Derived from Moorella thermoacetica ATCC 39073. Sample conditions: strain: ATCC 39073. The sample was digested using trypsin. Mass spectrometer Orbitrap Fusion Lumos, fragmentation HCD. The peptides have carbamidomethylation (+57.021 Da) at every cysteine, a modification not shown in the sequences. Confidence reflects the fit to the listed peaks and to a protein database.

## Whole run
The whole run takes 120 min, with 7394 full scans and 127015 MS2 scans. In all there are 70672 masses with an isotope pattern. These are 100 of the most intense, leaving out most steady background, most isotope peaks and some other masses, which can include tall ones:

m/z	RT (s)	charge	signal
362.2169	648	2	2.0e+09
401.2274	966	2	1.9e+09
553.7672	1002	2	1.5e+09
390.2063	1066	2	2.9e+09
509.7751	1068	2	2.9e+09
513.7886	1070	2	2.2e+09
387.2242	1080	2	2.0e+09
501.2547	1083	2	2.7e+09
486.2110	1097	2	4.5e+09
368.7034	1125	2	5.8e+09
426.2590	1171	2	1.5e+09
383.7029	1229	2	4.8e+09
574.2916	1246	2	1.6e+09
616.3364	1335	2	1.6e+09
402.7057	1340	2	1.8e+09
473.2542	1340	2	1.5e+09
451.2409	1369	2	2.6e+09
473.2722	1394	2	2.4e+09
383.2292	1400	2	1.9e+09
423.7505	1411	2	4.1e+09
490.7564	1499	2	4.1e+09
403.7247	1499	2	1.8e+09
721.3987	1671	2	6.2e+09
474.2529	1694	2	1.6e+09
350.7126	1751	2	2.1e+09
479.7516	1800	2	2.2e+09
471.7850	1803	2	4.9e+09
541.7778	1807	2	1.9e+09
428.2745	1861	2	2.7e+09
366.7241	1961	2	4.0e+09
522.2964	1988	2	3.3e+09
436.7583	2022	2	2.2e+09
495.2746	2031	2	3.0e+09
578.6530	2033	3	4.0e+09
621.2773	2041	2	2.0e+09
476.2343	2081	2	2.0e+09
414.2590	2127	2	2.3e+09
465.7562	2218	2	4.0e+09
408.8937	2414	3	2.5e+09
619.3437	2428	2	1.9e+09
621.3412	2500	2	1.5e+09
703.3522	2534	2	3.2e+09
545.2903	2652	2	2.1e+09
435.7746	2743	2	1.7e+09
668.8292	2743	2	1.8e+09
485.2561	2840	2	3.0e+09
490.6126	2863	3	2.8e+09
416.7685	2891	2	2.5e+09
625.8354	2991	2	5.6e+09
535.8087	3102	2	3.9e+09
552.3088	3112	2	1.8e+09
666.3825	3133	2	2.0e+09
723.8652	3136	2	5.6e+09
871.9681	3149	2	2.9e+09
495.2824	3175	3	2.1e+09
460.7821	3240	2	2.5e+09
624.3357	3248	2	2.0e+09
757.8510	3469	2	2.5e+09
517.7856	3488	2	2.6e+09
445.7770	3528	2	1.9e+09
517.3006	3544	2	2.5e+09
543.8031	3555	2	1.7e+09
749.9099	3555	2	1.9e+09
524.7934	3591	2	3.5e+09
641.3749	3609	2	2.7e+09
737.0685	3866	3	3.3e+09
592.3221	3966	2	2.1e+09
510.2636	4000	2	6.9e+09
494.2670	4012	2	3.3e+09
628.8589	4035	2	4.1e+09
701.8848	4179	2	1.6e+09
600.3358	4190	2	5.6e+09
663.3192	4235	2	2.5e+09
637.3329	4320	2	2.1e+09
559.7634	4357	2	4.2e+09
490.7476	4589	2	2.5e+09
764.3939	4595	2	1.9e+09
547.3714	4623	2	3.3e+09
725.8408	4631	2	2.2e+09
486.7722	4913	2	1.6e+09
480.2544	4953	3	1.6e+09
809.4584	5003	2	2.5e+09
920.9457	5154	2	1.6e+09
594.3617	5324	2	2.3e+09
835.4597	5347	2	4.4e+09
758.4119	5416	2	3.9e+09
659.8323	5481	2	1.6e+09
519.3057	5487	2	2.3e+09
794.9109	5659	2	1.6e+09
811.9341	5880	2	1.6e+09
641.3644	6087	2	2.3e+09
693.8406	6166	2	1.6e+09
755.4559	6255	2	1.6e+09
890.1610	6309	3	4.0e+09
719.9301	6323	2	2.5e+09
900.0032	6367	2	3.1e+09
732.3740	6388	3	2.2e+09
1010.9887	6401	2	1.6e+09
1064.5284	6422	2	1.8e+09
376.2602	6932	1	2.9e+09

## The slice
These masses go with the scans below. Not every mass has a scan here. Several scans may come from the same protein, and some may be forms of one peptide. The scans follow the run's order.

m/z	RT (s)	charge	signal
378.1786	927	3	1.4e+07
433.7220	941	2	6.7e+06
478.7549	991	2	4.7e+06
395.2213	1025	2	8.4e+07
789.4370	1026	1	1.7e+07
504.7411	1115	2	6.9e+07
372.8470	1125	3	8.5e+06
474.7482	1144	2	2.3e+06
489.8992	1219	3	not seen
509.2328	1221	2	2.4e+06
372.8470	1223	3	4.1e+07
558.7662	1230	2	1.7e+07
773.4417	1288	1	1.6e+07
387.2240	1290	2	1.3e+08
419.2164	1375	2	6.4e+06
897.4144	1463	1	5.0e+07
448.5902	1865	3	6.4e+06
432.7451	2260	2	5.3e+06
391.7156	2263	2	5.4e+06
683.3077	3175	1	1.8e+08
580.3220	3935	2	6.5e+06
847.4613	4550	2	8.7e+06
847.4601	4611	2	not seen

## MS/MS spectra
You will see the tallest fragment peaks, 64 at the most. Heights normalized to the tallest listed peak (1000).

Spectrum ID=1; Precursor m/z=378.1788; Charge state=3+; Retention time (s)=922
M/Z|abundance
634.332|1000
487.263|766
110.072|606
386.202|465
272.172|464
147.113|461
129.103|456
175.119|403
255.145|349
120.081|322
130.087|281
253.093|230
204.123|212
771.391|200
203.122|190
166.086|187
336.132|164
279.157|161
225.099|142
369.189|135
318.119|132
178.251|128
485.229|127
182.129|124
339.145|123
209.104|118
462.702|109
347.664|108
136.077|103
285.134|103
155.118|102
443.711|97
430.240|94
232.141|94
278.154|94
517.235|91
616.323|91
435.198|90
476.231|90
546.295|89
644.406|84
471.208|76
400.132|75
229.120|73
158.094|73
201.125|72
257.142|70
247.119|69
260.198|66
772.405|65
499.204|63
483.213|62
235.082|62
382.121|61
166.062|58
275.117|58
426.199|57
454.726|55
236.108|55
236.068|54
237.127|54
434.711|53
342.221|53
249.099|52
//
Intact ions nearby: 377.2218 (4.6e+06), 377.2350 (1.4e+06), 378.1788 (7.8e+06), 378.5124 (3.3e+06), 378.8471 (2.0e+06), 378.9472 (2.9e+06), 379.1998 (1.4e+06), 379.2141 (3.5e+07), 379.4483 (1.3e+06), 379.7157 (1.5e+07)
Shortlist: {"VM(ox)DHFTNPR": 0.99}
Matched peaks: 634.33 = y5 | 487.26 = y4 | 110.07 = H immonium | 386.20 = y6 2+ | 272.17 = y2 | 175.12 = y1 | 255.15 = y2-NH3 | 120.08 = F immonium | 253.09 = internal DH | 771.39 = y6 | 225.10 = internal DH-CO | 369.19 = y3-NH3 | 485.23 = y8-CH4SO 2+ | 285.13 = internal HF | 443.71 = y7 2+ | 517.24 = y8 2+ | 616.32 = y5-H2O | 435.20 = y7-NH3 2+ | 400.13 = internal M(ox)DH | 158.09 = y1-NH3 | 257.14 = internal HF-CO | 434.71 = y7-H2O 2+

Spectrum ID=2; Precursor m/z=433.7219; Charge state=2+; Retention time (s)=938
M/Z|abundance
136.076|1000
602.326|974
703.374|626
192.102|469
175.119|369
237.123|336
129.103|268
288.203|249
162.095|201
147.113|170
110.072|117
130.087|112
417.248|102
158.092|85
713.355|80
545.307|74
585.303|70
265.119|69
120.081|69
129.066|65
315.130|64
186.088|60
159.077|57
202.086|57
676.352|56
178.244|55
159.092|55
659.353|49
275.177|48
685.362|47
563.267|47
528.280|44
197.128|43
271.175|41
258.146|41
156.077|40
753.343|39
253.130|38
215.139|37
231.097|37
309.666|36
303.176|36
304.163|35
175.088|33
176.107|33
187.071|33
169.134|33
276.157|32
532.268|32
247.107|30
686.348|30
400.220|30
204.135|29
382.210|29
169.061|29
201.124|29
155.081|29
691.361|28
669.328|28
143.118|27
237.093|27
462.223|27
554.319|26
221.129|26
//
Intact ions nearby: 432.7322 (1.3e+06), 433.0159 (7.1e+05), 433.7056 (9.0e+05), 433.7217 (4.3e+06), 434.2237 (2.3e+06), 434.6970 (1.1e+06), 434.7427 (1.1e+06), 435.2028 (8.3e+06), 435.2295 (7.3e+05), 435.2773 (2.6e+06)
Shortlist: {"YTGQEIR": 0.99}
Matched peaks: 136.08 = Y immonium | 602.33 = y5 | 703.37 = y6 | 175.12 = y1 | 237.12 = a2 | 288.20 = y2 | 417.25 = y3 | 158.09 = y1-NH3 | 545.31 = y4 | 585.30 = y5-NH3 | 265.12 = b2 | 315.13 = internal GQE | 186.09 = internal GQ | 159.08 = internal TG | 685.36 = y6-H2O | 528.28 = y4-NH3 | 271.18 = y2-NH3 | 247.11 = b2-H2O | 686.35 = y6-NH3 | 400.22 = y3-NH3

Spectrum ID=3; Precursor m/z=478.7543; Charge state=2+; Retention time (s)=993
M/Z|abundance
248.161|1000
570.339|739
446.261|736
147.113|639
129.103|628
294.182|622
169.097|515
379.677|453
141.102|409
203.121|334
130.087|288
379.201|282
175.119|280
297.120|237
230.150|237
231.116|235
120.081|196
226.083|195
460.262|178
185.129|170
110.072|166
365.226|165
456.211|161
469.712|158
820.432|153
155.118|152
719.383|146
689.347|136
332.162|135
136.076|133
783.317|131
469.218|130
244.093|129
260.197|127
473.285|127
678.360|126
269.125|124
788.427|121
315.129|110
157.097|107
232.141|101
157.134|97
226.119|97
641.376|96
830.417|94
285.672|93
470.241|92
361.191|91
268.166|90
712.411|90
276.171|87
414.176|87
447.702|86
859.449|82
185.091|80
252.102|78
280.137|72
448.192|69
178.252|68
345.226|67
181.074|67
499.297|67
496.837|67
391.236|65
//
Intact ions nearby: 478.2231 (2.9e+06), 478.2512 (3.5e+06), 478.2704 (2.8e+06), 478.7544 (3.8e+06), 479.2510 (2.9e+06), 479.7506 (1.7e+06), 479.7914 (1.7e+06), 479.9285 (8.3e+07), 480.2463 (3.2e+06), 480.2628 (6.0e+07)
Shortlist: {"ENAAPGAIGR at M+1": 0.99}
Matched peaks: 570.34 = y6 | 175.12 = y1 | 297.12 = b3-H2O | 226.08 = b2-H2O | 244.09 = b2 | 473.29 = y5 | 315.13 = b3 | 232.14 = y2 | 641.38 = y7 | 285.67 = y6 2+ | 712.41 = y8 | 345.23 = y3

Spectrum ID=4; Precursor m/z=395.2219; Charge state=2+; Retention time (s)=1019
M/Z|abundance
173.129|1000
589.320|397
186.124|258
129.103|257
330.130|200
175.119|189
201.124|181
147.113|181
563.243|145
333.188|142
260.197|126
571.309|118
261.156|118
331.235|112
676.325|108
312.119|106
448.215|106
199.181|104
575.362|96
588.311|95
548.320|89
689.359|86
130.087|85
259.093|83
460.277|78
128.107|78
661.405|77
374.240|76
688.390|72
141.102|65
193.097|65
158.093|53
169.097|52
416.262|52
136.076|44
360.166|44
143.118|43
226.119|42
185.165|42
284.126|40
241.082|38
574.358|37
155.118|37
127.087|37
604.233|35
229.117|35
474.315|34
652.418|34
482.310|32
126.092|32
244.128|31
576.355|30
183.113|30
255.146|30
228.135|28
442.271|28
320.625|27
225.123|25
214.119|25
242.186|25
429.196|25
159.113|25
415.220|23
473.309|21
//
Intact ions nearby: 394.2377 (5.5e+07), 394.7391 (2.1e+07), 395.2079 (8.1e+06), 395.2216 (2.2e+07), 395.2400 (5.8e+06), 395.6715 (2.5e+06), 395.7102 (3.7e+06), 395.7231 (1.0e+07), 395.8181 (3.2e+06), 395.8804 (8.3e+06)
Shortlist: {"TVEEALK": 0.99}
Matched peaks: 173.13 = a2 | 589.32 = y5 | 129.10 = y1-H2O | 330.13 = internal EEA | 201.12 = b2 | 147.11 = y1 | 260.20 = y2 | 571.31 = y5-H2O | 331.24 = y3 | 312.12 = internal EEA-H2O | 130.09 = y1-NH3 | 460.28 = y4 | 688.39 = y6 | 183.11 = b2-H2O | 442.27 = y4-H2O | 242.19 = y2-H2O | 429.20 = internal VEEA

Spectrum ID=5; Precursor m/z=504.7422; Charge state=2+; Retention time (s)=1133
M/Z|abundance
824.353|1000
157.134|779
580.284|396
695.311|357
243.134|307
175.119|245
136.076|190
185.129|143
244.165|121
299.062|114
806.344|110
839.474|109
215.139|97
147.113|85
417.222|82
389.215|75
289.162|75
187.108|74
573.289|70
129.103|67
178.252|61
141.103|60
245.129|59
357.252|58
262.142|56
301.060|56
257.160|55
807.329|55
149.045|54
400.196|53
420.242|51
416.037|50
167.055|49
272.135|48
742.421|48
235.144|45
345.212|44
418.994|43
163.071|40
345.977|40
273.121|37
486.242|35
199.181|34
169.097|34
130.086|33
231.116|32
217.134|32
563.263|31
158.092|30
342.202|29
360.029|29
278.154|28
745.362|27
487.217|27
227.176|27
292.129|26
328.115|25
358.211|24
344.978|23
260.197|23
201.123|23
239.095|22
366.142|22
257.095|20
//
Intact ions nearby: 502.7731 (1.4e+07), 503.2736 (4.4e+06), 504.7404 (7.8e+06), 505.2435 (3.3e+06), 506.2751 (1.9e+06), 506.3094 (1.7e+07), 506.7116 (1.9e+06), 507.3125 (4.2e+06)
Shortlist: {"AIEDYQNR": 0.99}
Matched peaks: 824.35 = y6 | 157.13 = a2 | 580.28 = y4 | 695.31 = y5 | 243.13 = internal IE | 175.12 = y1 | 136.08 = Y immonium | 185.13 = b2 | 806.34 = y6-H2O | 215.14 = internal IE-CO | 417.22 = y3 | 289.16 = y2 | 807.33 = y6-NH3 | 400.20 = y3-NH3 | 272.14 = y2-NH3 | 563.26 = y4-NH3 | 158.09 = y1-NH3 | 292.13 = internal YQ

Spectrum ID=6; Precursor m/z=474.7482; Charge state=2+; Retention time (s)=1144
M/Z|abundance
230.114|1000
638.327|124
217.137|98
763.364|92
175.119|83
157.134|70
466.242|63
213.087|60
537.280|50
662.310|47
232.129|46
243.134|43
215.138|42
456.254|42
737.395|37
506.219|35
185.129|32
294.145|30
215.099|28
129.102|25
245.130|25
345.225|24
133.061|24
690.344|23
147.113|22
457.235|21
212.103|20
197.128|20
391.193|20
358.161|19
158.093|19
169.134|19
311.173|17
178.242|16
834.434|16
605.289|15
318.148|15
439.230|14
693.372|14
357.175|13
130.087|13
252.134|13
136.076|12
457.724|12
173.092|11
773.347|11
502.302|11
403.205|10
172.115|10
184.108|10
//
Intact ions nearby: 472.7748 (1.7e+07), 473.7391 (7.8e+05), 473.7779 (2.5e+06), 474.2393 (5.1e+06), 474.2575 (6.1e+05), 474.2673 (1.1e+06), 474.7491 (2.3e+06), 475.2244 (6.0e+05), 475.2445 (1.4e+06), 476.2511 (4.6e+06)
Shortlist: {"NPVTAGYAR": 0.99}
Matched peaks: 638.33 = y6 | 175.12 = y1 | 466.24 = y4 | 537.28 = y5 | 737.40 = y7 | 294.15 = b3-NH3 | 212.10 = b2 | 158.09 = y1-NH3 | 311.17 = b3 | 136.08 = Y immonium | 184.11 = a2
Probable co-eluting peptide: ALTGVDTDR (2+), giving 185.13 = b2 | 391.19 = y3 | 506.22 = y4 | 605.29 = y5 | 662.31 = y6 | 763.36 = y7

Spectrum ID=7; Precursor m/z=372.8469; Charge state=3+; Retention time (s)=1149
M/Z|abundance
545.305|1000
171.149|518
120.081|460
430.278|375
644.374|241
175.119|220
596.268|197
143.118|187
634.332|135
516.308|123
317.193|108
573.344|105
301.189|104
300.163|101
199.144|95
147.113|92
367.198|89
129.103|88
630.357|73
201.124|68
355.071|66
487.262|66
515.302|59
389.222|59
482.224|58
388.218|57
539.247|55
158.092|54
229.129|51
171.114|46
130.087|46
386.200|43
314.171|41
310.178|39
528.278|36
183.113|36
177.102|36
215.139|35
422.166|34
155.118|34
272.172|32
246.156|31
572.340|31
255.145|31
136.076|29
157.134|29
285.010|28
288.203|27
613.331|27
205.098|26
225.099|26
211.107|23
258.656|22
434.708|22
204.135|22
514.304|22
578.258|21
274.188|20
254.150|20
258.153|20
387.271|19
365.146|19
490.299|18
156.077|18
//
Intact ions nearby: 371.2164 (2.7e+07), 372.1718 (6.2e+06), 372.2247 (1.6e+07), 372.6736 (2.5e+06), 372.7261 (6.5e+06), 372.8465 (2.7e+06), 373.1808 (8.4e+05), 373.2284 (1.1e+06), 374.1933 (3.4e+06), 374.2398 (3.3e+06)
Compared with scan 1, the neutral mass is about 16.00 Da lighter. Shared peaks include that scan's y1, y2, y4, y5 and y6 2+.
Shortlist: {"VMDHFTNPR": 0.99}
Matched peaks: 120.08 = F immonium | 175.12 = y1 | 634.33 = y5 | 487.26 = y4 | 158.09 = y1-NH3 | 386.20 = y6 2+ | 272.17 = y2 | 255.15 = y2-NH3 | 434.71 = y7-H2O 2+
Probable co-eluting peptide: VVDIAAR (2+), giving 199.14 = b2 | 246.16 = y2 | 314.17 = b3 | 317.19 = y3 | 430.28 = y4 | 545.31 = y5 | 644.37 = y6

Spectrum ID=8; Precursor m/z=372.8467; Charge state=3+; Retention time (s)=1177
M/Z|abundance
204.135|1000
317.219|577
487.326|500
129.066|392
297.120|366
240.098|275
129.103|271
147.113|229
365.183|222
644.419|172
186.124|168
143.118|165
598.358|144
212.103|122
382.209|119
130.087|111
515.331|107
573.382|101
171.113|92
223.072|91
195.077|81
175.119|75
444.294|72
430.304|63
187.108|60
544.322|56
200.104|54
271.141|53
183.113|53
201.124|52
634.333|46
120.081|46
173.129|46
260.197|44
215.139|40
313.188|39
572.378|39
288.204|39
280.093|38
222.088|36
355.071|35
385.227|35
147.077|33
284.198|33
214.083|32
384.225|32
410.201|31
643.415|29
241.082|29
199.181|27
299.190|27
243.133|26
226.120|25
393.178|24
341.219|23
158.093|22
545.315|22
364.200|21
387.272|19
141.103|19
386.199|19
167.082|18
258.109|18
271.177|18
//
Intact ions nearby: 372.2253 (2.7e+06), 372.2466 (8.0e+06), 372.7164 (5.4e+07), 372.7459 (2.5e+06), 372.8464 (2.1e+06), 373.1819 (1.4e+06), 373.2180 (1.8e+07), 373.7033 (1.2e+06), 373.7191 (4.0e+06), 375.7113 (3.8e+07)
The same precursor as scan 7 and at about the same time. Recurring here: scan 7's y1, y5 and y6 2+.
Shortlist: {"VMDHFTNPR": 0.90}
Matched peaks: 175.12 = y1 | 634.33 = y5 | 120.08 = F immonium | 158.09 = y1-NH3 | 386.20 = y6 2+

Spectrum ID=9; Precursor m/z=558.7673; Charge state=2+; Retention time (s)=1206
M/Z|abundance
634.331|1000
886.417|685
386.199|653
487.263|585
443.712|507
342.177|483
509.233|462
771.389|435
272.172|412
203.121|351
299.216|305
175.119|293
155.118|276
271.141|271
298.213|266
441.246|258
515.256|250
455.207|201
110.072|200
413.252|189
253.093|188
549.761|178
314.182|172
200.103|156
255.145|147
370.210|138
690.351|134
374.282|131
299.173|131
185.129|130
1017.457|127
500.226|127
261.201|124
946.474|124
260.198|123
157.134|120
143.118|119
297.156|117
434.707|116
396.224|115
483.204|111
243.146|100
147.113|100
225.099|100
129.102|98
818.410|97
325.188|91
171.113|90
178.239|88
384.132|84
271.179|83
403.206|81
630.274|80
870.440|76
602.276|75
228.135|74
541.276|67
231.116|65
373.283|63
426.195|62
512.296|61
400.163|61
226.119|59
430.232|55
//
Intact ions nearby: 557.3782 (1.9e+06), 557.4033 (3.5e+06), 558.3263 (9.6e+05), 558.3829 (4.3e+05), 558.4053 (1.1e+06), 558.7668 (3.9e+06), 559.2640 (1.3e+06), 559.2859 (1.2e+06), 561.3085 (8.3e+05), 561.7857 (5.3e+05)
The same neutral mass as scan 7, at another charge. Recurring here: that scan's y1, y2, y4, y5 and y6 2+.
Shortlist: {"VMDHFTNPR": 0.99}
Matched peaks: 634.33 = y5 | 886.42 = y7 | 386.20 = y6 2+ | 487.26 = y4 | 443.71 = y7 2+ | 509.23 = y8 2+ | 771.39 = y6 | 272.17 = y2 | 203.12 = a2 | 175.12 = y1 | 455.21 = a4 | 110.07 = H immonium | 253.09 = internal DH | 549.76 = precursor-H2O 2+ | 255.15 = y2-NH3 | 1017.46 = y8 | 500.23 = y8-H2O 2+ | 434.71 = y7-H2O 2+ | 483.20 = b4 | 225.10 = internal DH-CO | 384.13 = internal MDH | 630.27 = b5 | 602.28 = a5 | 231.12 = b2 | 400.16 = internal DHF
Probable co-eluting peptide: GIGAQSSIGGGGR (2+), giving 171.11 = b2 | 228.14 = b3 | 299.17 = b4 | 403.21 = y5 | 690.35 = y8 | 818.41 = y9 | 946.47 = y11

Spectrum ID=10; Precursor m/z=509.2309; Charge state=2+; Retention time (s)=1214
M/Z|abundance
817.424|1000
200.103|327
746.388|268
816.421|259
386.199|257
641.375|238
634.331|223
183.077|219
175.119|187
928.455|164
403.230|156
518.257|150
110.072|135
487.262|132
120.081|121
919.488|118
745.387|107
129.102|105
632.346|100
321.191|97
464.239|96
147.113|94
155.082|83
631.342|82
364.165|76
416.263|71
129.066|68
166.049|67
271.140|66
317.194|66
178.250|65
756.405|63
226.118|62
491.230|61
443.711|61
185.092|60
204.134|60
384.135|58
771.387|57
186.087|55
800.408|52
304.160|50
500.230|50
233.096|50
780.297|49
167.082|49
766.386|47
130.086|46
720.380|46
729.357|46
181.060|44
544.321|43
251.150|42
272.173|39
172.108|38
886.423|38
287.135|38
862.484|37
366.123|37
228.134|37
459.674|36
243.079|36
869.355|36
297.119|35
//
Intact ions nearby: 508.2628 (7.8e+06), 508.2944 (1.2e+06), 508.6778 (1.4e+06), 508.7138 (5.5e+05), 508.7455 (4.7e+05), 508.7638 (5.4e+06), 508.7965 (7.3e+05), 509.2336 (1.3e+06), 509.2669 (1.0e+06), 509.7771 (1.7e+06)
Against scan 8, this peptide measures about 99.07 Da lighter. Shared peaks include scan 8's y1, y5 and y6 2+.
Shortlist: {"MDHFTNPR": 0.99}
Matched peaks: 386.20 = y6 2+ | 634.33 = y5 | 175.12 = y1 | 110.07 = H immonium | 487.26 = y4 | 120.08 = F immonium | 443.71 = y7 2+ | 384.14 = b3 | 771.39 = y6 | 500.23 = precursor-H2O 2+ | 272.17 = y2 | 886.42 = y7 | 366.12 = b3-H2O

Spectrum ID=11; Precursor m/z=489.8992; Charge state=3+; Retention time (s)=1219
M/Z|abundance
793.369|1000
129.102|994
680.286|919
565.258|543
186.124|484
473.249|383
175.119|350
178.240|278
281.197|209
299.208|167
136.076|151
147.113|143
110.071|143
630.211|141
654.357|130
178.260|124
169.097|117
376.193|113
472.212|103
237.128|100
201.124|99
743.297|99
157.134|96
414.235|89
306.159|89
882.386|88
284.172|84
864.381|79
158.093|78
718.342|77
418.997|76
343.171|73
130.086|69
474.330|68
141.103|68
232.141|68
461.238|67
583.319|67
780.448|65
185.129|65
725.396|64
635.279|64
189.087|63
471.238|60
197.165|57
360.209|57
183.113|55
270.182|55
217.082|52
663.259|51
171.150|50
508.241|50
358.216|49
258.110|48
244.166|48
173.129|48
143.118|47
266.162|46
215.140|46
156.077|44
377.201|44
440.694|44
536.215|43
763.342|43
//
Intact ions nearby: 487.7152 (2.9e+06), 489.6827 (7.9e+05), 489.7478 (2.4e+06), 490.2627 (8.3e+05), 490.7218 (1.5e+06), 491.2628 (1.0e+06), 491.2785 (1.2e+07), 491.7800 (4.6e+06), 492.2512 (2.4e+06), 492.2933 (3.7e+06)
Shortlist: {"MHCSNLAADALHK": 0.90}
Matched peaks: 129.10 = y1-H2O | 147.11 = y1 | 110.07 = H immonium | 630.21 = b5 | 654.36 = y6 | 743.30 = b6 | 284.17 = y2 | 130.09 = y1-NH3 | 583.32 = y5 | 725.40 = y7 | 266.16 = y2-H2O | 536.22 = b10 2+

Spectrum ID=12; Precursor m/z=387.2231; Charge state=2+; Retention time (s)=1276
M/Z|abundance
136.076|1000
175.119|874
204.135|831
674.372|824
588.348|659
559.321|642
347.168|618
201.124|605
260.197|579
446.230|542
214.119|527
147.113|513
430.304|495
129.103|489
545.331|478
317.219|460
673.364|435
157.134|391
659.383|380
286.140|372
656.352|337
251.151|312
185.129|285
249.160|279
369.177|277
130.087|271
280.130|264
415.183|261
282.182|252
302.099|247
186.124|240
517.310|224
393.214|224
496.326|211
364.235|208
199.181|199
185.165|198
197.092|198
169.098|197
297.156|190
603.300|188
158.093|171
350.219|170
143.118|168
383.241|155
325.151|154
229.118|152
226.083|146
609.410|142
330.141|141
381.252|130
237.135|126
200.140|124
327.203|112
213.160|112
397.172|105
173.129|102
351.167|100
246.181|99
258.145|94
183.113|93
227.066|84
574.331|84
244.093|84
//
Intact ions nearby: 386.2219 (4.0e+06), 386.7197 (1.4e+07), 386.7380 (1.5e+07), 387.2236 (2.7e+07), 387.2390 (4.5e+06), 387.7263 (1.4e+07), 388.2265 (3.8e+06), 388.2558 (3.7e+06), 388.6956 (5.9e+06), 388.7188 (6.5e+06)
Shortlist: {"VEDGIIK": 0.99}
Matched peaks: 674.37 = y6 | 201.12 = a2 | 260.20 = y2 | 147.11 = y1 | 430.30 = y4 | 129.10 = y1-H2O | 545.33 = y5 | 286.14 = internal DGI | 130.09 = y1-NH3 | 415.18 = internal EDGI | 302.10 = internal EDG | 229.12 = b2
Probable co-eluting peptide: VNLVGDR (2+), giving 175.12 = y1 | 214.12 = b2 | 327.20 = b3 | 347.17 = y3 | 559.32 = y5 | 673.36 = y6

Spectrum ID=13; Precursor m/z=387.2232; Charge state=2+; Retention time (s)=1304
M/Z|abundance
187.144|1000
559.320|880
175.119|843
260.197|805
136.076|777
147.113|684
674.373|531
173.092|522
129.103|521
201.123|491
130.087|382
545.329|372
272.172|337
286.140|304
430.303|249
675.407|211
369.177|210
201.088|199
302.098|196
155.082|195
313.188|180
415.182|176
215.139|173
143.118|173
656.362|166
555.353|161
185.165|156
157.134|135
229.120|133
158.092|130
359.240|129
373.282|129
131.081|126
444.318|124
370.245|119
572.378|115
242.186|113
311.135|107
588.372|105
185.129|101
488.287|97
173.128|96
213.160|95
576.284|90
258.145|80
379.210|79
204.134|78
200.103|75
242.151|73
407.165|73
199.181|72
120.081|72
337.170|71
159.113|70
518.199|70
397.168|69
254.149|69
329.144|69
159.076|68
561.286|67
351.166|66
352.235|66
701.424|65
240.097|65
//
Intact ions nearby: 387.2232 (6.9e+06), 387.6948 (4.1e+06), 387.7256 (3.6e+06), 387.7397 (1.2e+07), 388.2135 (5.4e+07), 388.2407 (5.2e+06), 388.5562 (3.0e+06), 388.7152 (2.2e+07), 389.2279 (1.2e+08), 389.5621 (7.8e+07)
Same precursor as scan 12 and at about the same time. Recurring here: scan 12's b2, y1, y2, y4, y5 and y6.
Shortlist: {"VEDGIIK": 0.99}
Matched peaks: 260.20 = y2 | 147.11 = y1 | 674.37 = y6 | 129.10 = y1-H2O | 201.12 = a2 | 130.09 = y1-NH3 | 545.33 = y5 | 286.14 = internal DGI | 430.30 = y4 | 302.10 = internal EDG | 415.18 = internal EDGI | 656.36 = y6-H2O | 229.12 = b2 | 373.28 = y3 | 242.19 = y2-H2O

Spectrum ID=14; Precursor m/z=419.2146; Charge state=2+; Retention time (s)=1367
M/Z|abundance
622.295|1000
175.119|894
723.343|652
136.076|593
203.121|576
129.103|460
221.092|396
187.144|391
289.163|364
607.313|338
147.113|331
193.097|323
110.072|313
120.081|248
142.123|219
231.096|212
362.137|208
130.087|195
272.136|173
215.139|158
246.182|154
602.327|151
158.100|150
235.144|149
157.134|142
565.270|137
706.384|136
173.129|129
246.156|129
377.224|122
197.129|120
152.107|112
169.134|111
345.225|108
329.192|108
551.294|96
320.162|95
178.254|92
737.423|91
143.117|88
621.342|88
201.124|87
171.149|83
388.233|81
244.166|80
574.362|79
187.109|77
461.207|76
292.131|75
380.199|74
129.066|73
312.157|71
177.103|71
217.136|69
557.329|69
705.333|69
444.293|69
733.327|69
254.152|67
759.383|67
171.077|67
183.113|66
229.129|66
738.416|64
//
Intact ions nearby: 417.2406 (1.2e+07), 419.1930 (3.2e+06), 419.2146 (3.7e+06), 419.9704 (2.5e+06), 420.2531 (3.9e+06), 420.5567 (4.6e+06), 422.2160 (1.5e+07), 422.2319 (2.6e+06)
Shortlist: {"MVTEMVK": 0.75, "none of these": 0.25}
Matched peaks: 203.12 = a2 | 129.10 = y1-H2O | 607.31 = y5 | 147.11 = y1 | 130.09 = y1-NH3 | 246.18 = y2 | 706.38 = y6 | 377.22 = y3 | 461.21 = b4

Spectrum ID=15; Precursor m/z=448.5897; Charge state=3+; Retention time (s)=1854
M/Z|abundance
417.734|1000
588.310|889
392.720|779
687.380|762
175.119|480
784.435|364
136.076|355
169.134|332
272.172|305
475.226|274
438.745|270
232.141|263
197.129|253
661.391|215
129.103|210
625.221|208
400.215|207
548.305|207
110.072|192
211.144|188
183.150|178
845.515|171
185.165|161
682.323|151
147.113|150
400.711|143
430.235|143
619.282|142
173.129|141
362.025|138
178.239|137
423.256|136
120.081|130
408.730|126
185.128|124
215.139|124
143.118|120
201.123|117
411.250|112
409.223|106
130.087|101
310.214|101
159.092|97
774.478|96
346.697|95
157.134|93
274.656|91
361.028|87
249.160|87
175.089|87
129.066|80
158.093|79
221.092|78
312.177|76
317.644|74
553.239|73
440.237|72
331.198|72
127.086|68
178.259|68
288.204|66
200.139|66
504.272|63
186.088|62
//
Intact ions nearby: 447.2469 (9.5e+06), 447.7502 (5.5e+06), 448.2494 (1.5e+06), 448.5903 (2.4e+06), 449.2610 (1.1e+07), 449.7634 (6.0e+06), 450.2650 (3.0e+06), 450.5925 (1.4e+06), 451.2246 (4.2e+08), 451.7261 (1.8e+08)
Shortlist: {"AGQEIAILHVHR": 0.99}
Matched peaks: 175.12 = y1 | 661.39 = y5 | 548.31 = y4 | 110.07 = H immonium | 845.52 = y7 | 423.26 = y7 2+ | 411.25 = y3 | 774.48 = y6 | 274.66 = y4 2+ | 129.07 = b2 | 158.09 = y1-NH3 | 312.18 = y2 | 331.20 = y5 2+
Probable co-eluting peptide: LPVIQDGR (2+), giving 211.14 = b2 | 232.14 = y2 | 310.21 = b3 | 475.23 = y4 | 588.31 = y5 | 687.38 = y6 | 784.44 = y7

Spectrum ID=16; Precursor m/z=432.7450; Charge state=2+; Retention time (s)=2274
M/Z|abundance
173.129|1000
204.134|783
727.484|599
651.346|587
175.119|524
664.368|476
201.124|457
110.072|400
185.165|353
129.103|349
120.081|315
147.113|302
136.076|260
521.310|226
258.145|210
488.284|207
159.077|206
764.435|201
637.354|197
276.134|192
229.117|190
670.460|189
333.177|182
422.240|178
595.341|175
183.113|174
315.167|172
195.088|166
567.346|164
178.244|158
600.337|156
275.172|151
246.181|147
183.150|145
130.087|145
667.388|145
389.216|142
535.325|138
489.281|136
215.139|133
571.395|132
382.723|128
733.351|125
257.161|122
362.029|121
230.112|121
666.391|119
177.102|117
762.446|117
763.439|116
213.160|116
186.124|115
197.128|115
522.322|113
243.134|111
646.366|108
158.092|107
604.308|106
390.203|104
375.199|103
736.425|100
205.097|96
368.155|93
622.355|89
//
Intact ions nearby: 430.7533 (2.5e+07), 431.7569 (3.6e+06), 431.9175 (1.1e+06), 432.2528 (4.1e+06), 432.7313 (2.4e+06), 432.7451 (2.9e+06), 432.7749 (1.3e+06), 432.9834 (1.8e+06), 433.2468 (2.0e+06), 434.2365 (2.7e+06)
Shortlist: {"TVELFQK": 0.99}
Matched peaks: 173.13 = a2 | 664.37 = y5 | 201.12 = b2 | 129.10 = y1-H2O | 120.08 = F immonium | 147.11 = y1 | 258.15 = y2-NH3 | 422.24 = y3 | 183.11 = b2-H2O | 275.17 = y2 | 130.09 = y1-NH3 | 389.22 = internal LFQ | 535.33 = y4 | 257.16 = y2-H2O | 763.44 = y6 | 390.20 = internal ELF

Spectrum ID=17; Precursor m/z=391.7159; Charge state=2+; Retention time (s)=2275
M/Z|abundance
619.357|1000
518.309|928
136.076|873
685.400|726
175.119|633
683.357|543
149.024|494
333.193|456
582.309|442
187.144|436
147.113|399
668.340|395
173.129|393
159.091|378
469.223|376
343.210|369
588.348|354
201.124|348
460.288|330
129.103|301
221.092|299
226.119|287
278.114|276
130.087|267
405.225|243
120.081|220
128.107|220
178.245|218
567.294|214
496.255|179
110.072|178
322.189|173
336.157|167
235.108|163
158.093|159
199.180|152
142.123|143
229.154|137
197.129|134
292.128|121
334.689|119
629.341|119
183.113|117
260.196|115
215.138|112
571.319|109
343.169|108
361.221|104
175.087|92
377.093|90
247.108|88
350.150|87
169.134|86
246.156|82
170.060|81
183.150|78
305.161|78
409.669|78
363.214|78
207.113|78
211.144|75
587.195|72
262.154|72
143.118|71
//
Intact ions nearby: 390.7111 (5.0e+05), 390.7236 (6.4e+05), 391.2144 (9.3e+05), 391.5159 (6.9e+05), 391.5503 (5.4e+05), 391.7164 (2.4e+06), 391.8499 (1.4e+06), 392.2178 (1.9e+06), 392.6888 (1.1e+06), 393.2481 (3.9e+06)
Shortlist: {"LSGYVSR at M+1": 0.80, "LATYASR at M+1": 0.15}
Matched peaks, assuming the first: 136.08 = Y immonium | 175.12 = y1 | 668.34 = y6 | 173.13 = a2 | 343.21 = y3-H2O | 201.12 = b2 | 158.09 = y1-NH3 | 183.11 = b2-H2O | 361.22 = y3 | 262.15 = y2

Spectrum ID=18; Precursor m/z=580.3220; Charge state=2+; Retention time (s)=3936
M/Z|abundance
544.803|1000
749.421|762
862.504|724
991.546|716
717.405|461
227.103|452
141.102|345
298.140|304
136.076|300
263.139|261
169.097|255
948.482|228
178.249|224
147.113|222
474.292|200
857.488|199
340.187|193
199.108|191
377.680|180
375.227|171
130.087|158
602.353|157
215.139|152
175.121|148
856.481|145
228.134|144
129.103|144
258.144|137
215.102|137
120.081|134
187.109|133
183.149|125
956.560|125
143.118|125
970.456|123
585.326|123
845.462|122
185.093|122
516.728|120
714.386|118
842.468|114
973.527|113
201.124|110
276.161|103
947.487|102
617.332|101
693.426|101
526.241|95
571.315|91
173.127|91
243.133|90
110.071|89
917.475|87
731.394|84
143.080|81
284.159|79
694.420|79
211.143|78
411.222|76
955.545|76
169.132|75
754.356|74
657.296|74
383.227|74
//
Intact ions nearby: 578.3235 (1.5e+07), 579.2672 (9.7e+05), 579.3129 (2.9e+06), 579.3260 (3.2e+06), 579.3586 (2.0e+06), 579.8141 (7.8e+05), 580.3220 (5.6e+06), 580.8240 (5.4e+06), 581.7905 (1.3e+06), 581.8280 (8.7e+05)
Shortlist: {"APELFQVVEK": 0.99}
Matched peaks: 544.80 = y9 2+ | 749.42 = y6 | 862.50 = y7 | 991.55 = y8 | 227.10 = internal PE | 141.10 = a2 | 298.14 = b3 | 169.10 = b2 | 147.11 = y1 | 474.29 = y4 | 340.19 = internal PEL | 199.11 = internal PE-CO | 375.23 = y3 | 130.09 = y1-NH3 | 602.35 = y5 | 215.14 = internal EL-CO | 228.13 = internal QV | 129.10 = y1-H2O | 258.14 = y2-H2O | 120.08 = F immonium | 585.33 = y5-NH3 | 714.39 = internal PELFQV | 973.53 = y8-H2O | 571.32 = precursor-H2O 2+ | 243.13 = internal EL | 411.22 = b4 | 383.23 = a4

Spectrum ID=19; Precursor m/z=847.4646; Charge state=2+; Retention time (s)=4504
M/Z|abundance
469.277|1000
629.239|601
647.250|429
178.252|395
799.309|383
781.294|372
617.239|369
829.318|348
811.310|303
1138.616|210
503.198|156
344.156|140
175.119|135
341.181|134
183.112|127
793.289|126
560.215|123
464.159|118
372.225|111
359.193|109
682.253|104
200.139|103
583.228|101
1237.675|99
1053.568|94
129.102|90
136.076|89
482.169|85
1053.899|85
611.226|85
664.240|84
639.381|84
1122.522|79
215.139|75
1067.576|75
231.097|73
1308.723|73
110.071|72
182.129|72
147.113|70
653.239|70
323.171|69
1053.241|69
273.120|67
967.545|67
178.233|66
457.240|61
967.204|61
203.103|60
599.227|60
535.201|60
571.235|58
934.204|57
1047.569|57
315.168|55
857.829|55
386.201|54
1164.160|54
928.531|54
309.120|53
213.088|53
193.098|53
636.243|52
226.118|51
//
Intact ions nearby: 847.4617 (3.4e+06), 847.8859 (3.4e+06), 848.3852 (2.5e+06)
Shortlist: {"ISNAAVAEALDGLPPQK": 0.99}
Matched peaks: 469.28 = y4 | 1138.62 = y11 | 344.16 = internal SNAA | 183.11 = b2-H2O | 372.23 = y3 | 1237.68 = y12 | 129.10 = y1-H2O | 639.38 = y6 | 1067.58 = y10 | 1308.72 = y13 | 147.11 = y1 | 323.17 = internal PPQ | 273.12 = internal SNA | 457.24 = b5 | 315.17 = b3 | 386.20 = b4

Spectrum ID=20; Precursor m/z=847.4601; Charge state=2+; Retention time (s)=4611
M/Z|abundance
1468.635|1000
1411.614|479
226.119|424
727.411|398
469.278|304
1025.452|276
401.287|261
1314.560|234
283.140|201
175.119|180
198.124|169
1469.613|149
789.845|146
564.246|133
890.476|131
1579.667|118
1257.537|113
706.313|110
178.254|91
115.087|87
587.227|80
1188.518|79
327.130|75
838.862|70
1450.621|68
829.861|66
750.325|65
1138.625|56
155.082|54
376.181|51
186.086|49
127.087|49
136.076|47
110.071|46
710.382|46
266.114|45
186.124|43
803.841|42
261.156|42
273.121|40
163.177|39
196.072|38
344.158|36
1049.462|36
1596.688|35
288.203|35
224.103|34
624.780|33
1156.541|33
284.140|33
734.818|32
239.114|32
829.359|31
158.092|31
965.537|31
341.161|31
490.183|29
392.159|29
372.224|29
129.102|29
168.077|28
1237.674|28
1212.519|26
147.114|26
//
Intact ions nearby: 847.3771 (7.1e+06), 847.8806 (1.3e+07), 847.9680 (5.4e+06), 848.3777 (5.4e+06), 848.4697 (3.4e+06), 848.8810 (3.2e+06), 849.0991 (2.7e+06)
Same precursor as scan 19, but 2 min later. Shared peaks include that scan's y1, y3, y4, y11 and y12.
Shortlist: {"ISNAAVAEALDGLPPQK": 0.90}
Matched peaks: 469.28 = y4 | 1138.63 = y11 | 372.22 = y3 | 129.10 = y1-H2O | 1237.67 = y12 | 147.11 = y1

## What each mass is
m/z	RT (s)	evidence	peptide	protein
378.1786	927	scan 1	VM(ox)DHFTNPR	Nitrogen-fixing NifU-like protein (Q2RHY6)
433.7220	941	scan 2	YTGQEIR	DUF917 family protein (Q2RLZ4)
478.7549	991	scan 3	ENAAPGAIGR at M+1	DUF917 family protein (Q2RLZ4)
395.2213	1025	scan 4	TVEEALK	Nitrogen-fixing NifU-like protein (Q2RHY6)
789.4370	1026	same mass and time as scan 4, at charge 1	TVEEALK	Nitrogen-fixing NifU-like protein (Q2RHY6)
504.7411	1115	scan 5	AIEDYQNR	Nitrogen-fixing NifU-like protein (Q2RHY6)
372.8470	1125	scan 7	VMDHFTNPR	Nitrogen-fixing NifU-like protein (Q2RHY6)
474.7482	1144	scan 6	NPVTAGYAR	DUF917 family protein (Q2RLZ4)
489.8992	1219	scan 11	MHCSNLAADALHK	Nitrogen-fixing NifU-like protein (Q2RHY6)
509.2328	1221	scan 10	MDHFTNPR	Nitrogen-fixing NifU-like protein (Q2RHY6)
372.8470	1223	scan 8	VMDHFTNPR	Nitrogen-fixing NifU-like protein (Q2RHY6)
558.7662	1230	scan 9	VMDHFTNPR	Nitrogen-fixing NifU-like protein (Q2RHY6)
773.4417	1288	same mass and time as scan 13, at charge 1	VEDGIIK	Nitrogen-fixing NifU-like protein (Q2RHY6)
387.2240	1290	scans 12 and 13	VEDGIIK	Nitrogen-fixing NifU-like protein (Q2RHY6)
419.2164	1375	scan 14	MVTEMVK (uncertain)	Nitrogen-fixing NifU-like protein (Q2RHY6), if the peptide is right
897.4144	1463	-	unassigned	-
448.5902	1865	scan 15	AGQEIAILHVHR	DUF917 family protein (Q2RLZ4)
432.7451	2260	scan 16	TVELFQK	DUF917 family protein (Q2RLZ4)
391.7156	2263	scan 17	LSGYVSR at M+1 (uncertain)	DUF917 family protein (Q2RLZ4), if the peptide is right
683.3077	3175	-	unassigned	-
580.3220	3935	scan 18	APELFQVVEK	DUF917 family protein (Q2RLZ4)
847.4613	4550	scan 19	ISNAAVAEALDGLPPQK	Nitrogen-fixing NifU-like protein (Q2RHY6)
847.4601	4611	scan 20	ISNAAVAEALDGLPPQK	Nitrogen-fixing NifU-like protein (Q2RHY6)

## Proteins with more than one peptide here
- Scans 1, 4, 5, 7, 8, 9, 10, 11, 12, 13, 19 and 20: 7 peptides of Nitrogen-fixing NifU-like protein (Moth_1651, Q2RHY6). These scans cover residues 6-14, 43-49 and 76-120 of its 125 residues. Scan 14 may belong here too.
- Scans 2, 3, 6, 15, 16 and 18: 6 peptides of DUF917 family protein (Moth_0210, Q2RLZ4). These scans cover residues 84-97, 197-215, 320-331 and 342-351 of its 363 residues. Scan 17 may belong here too.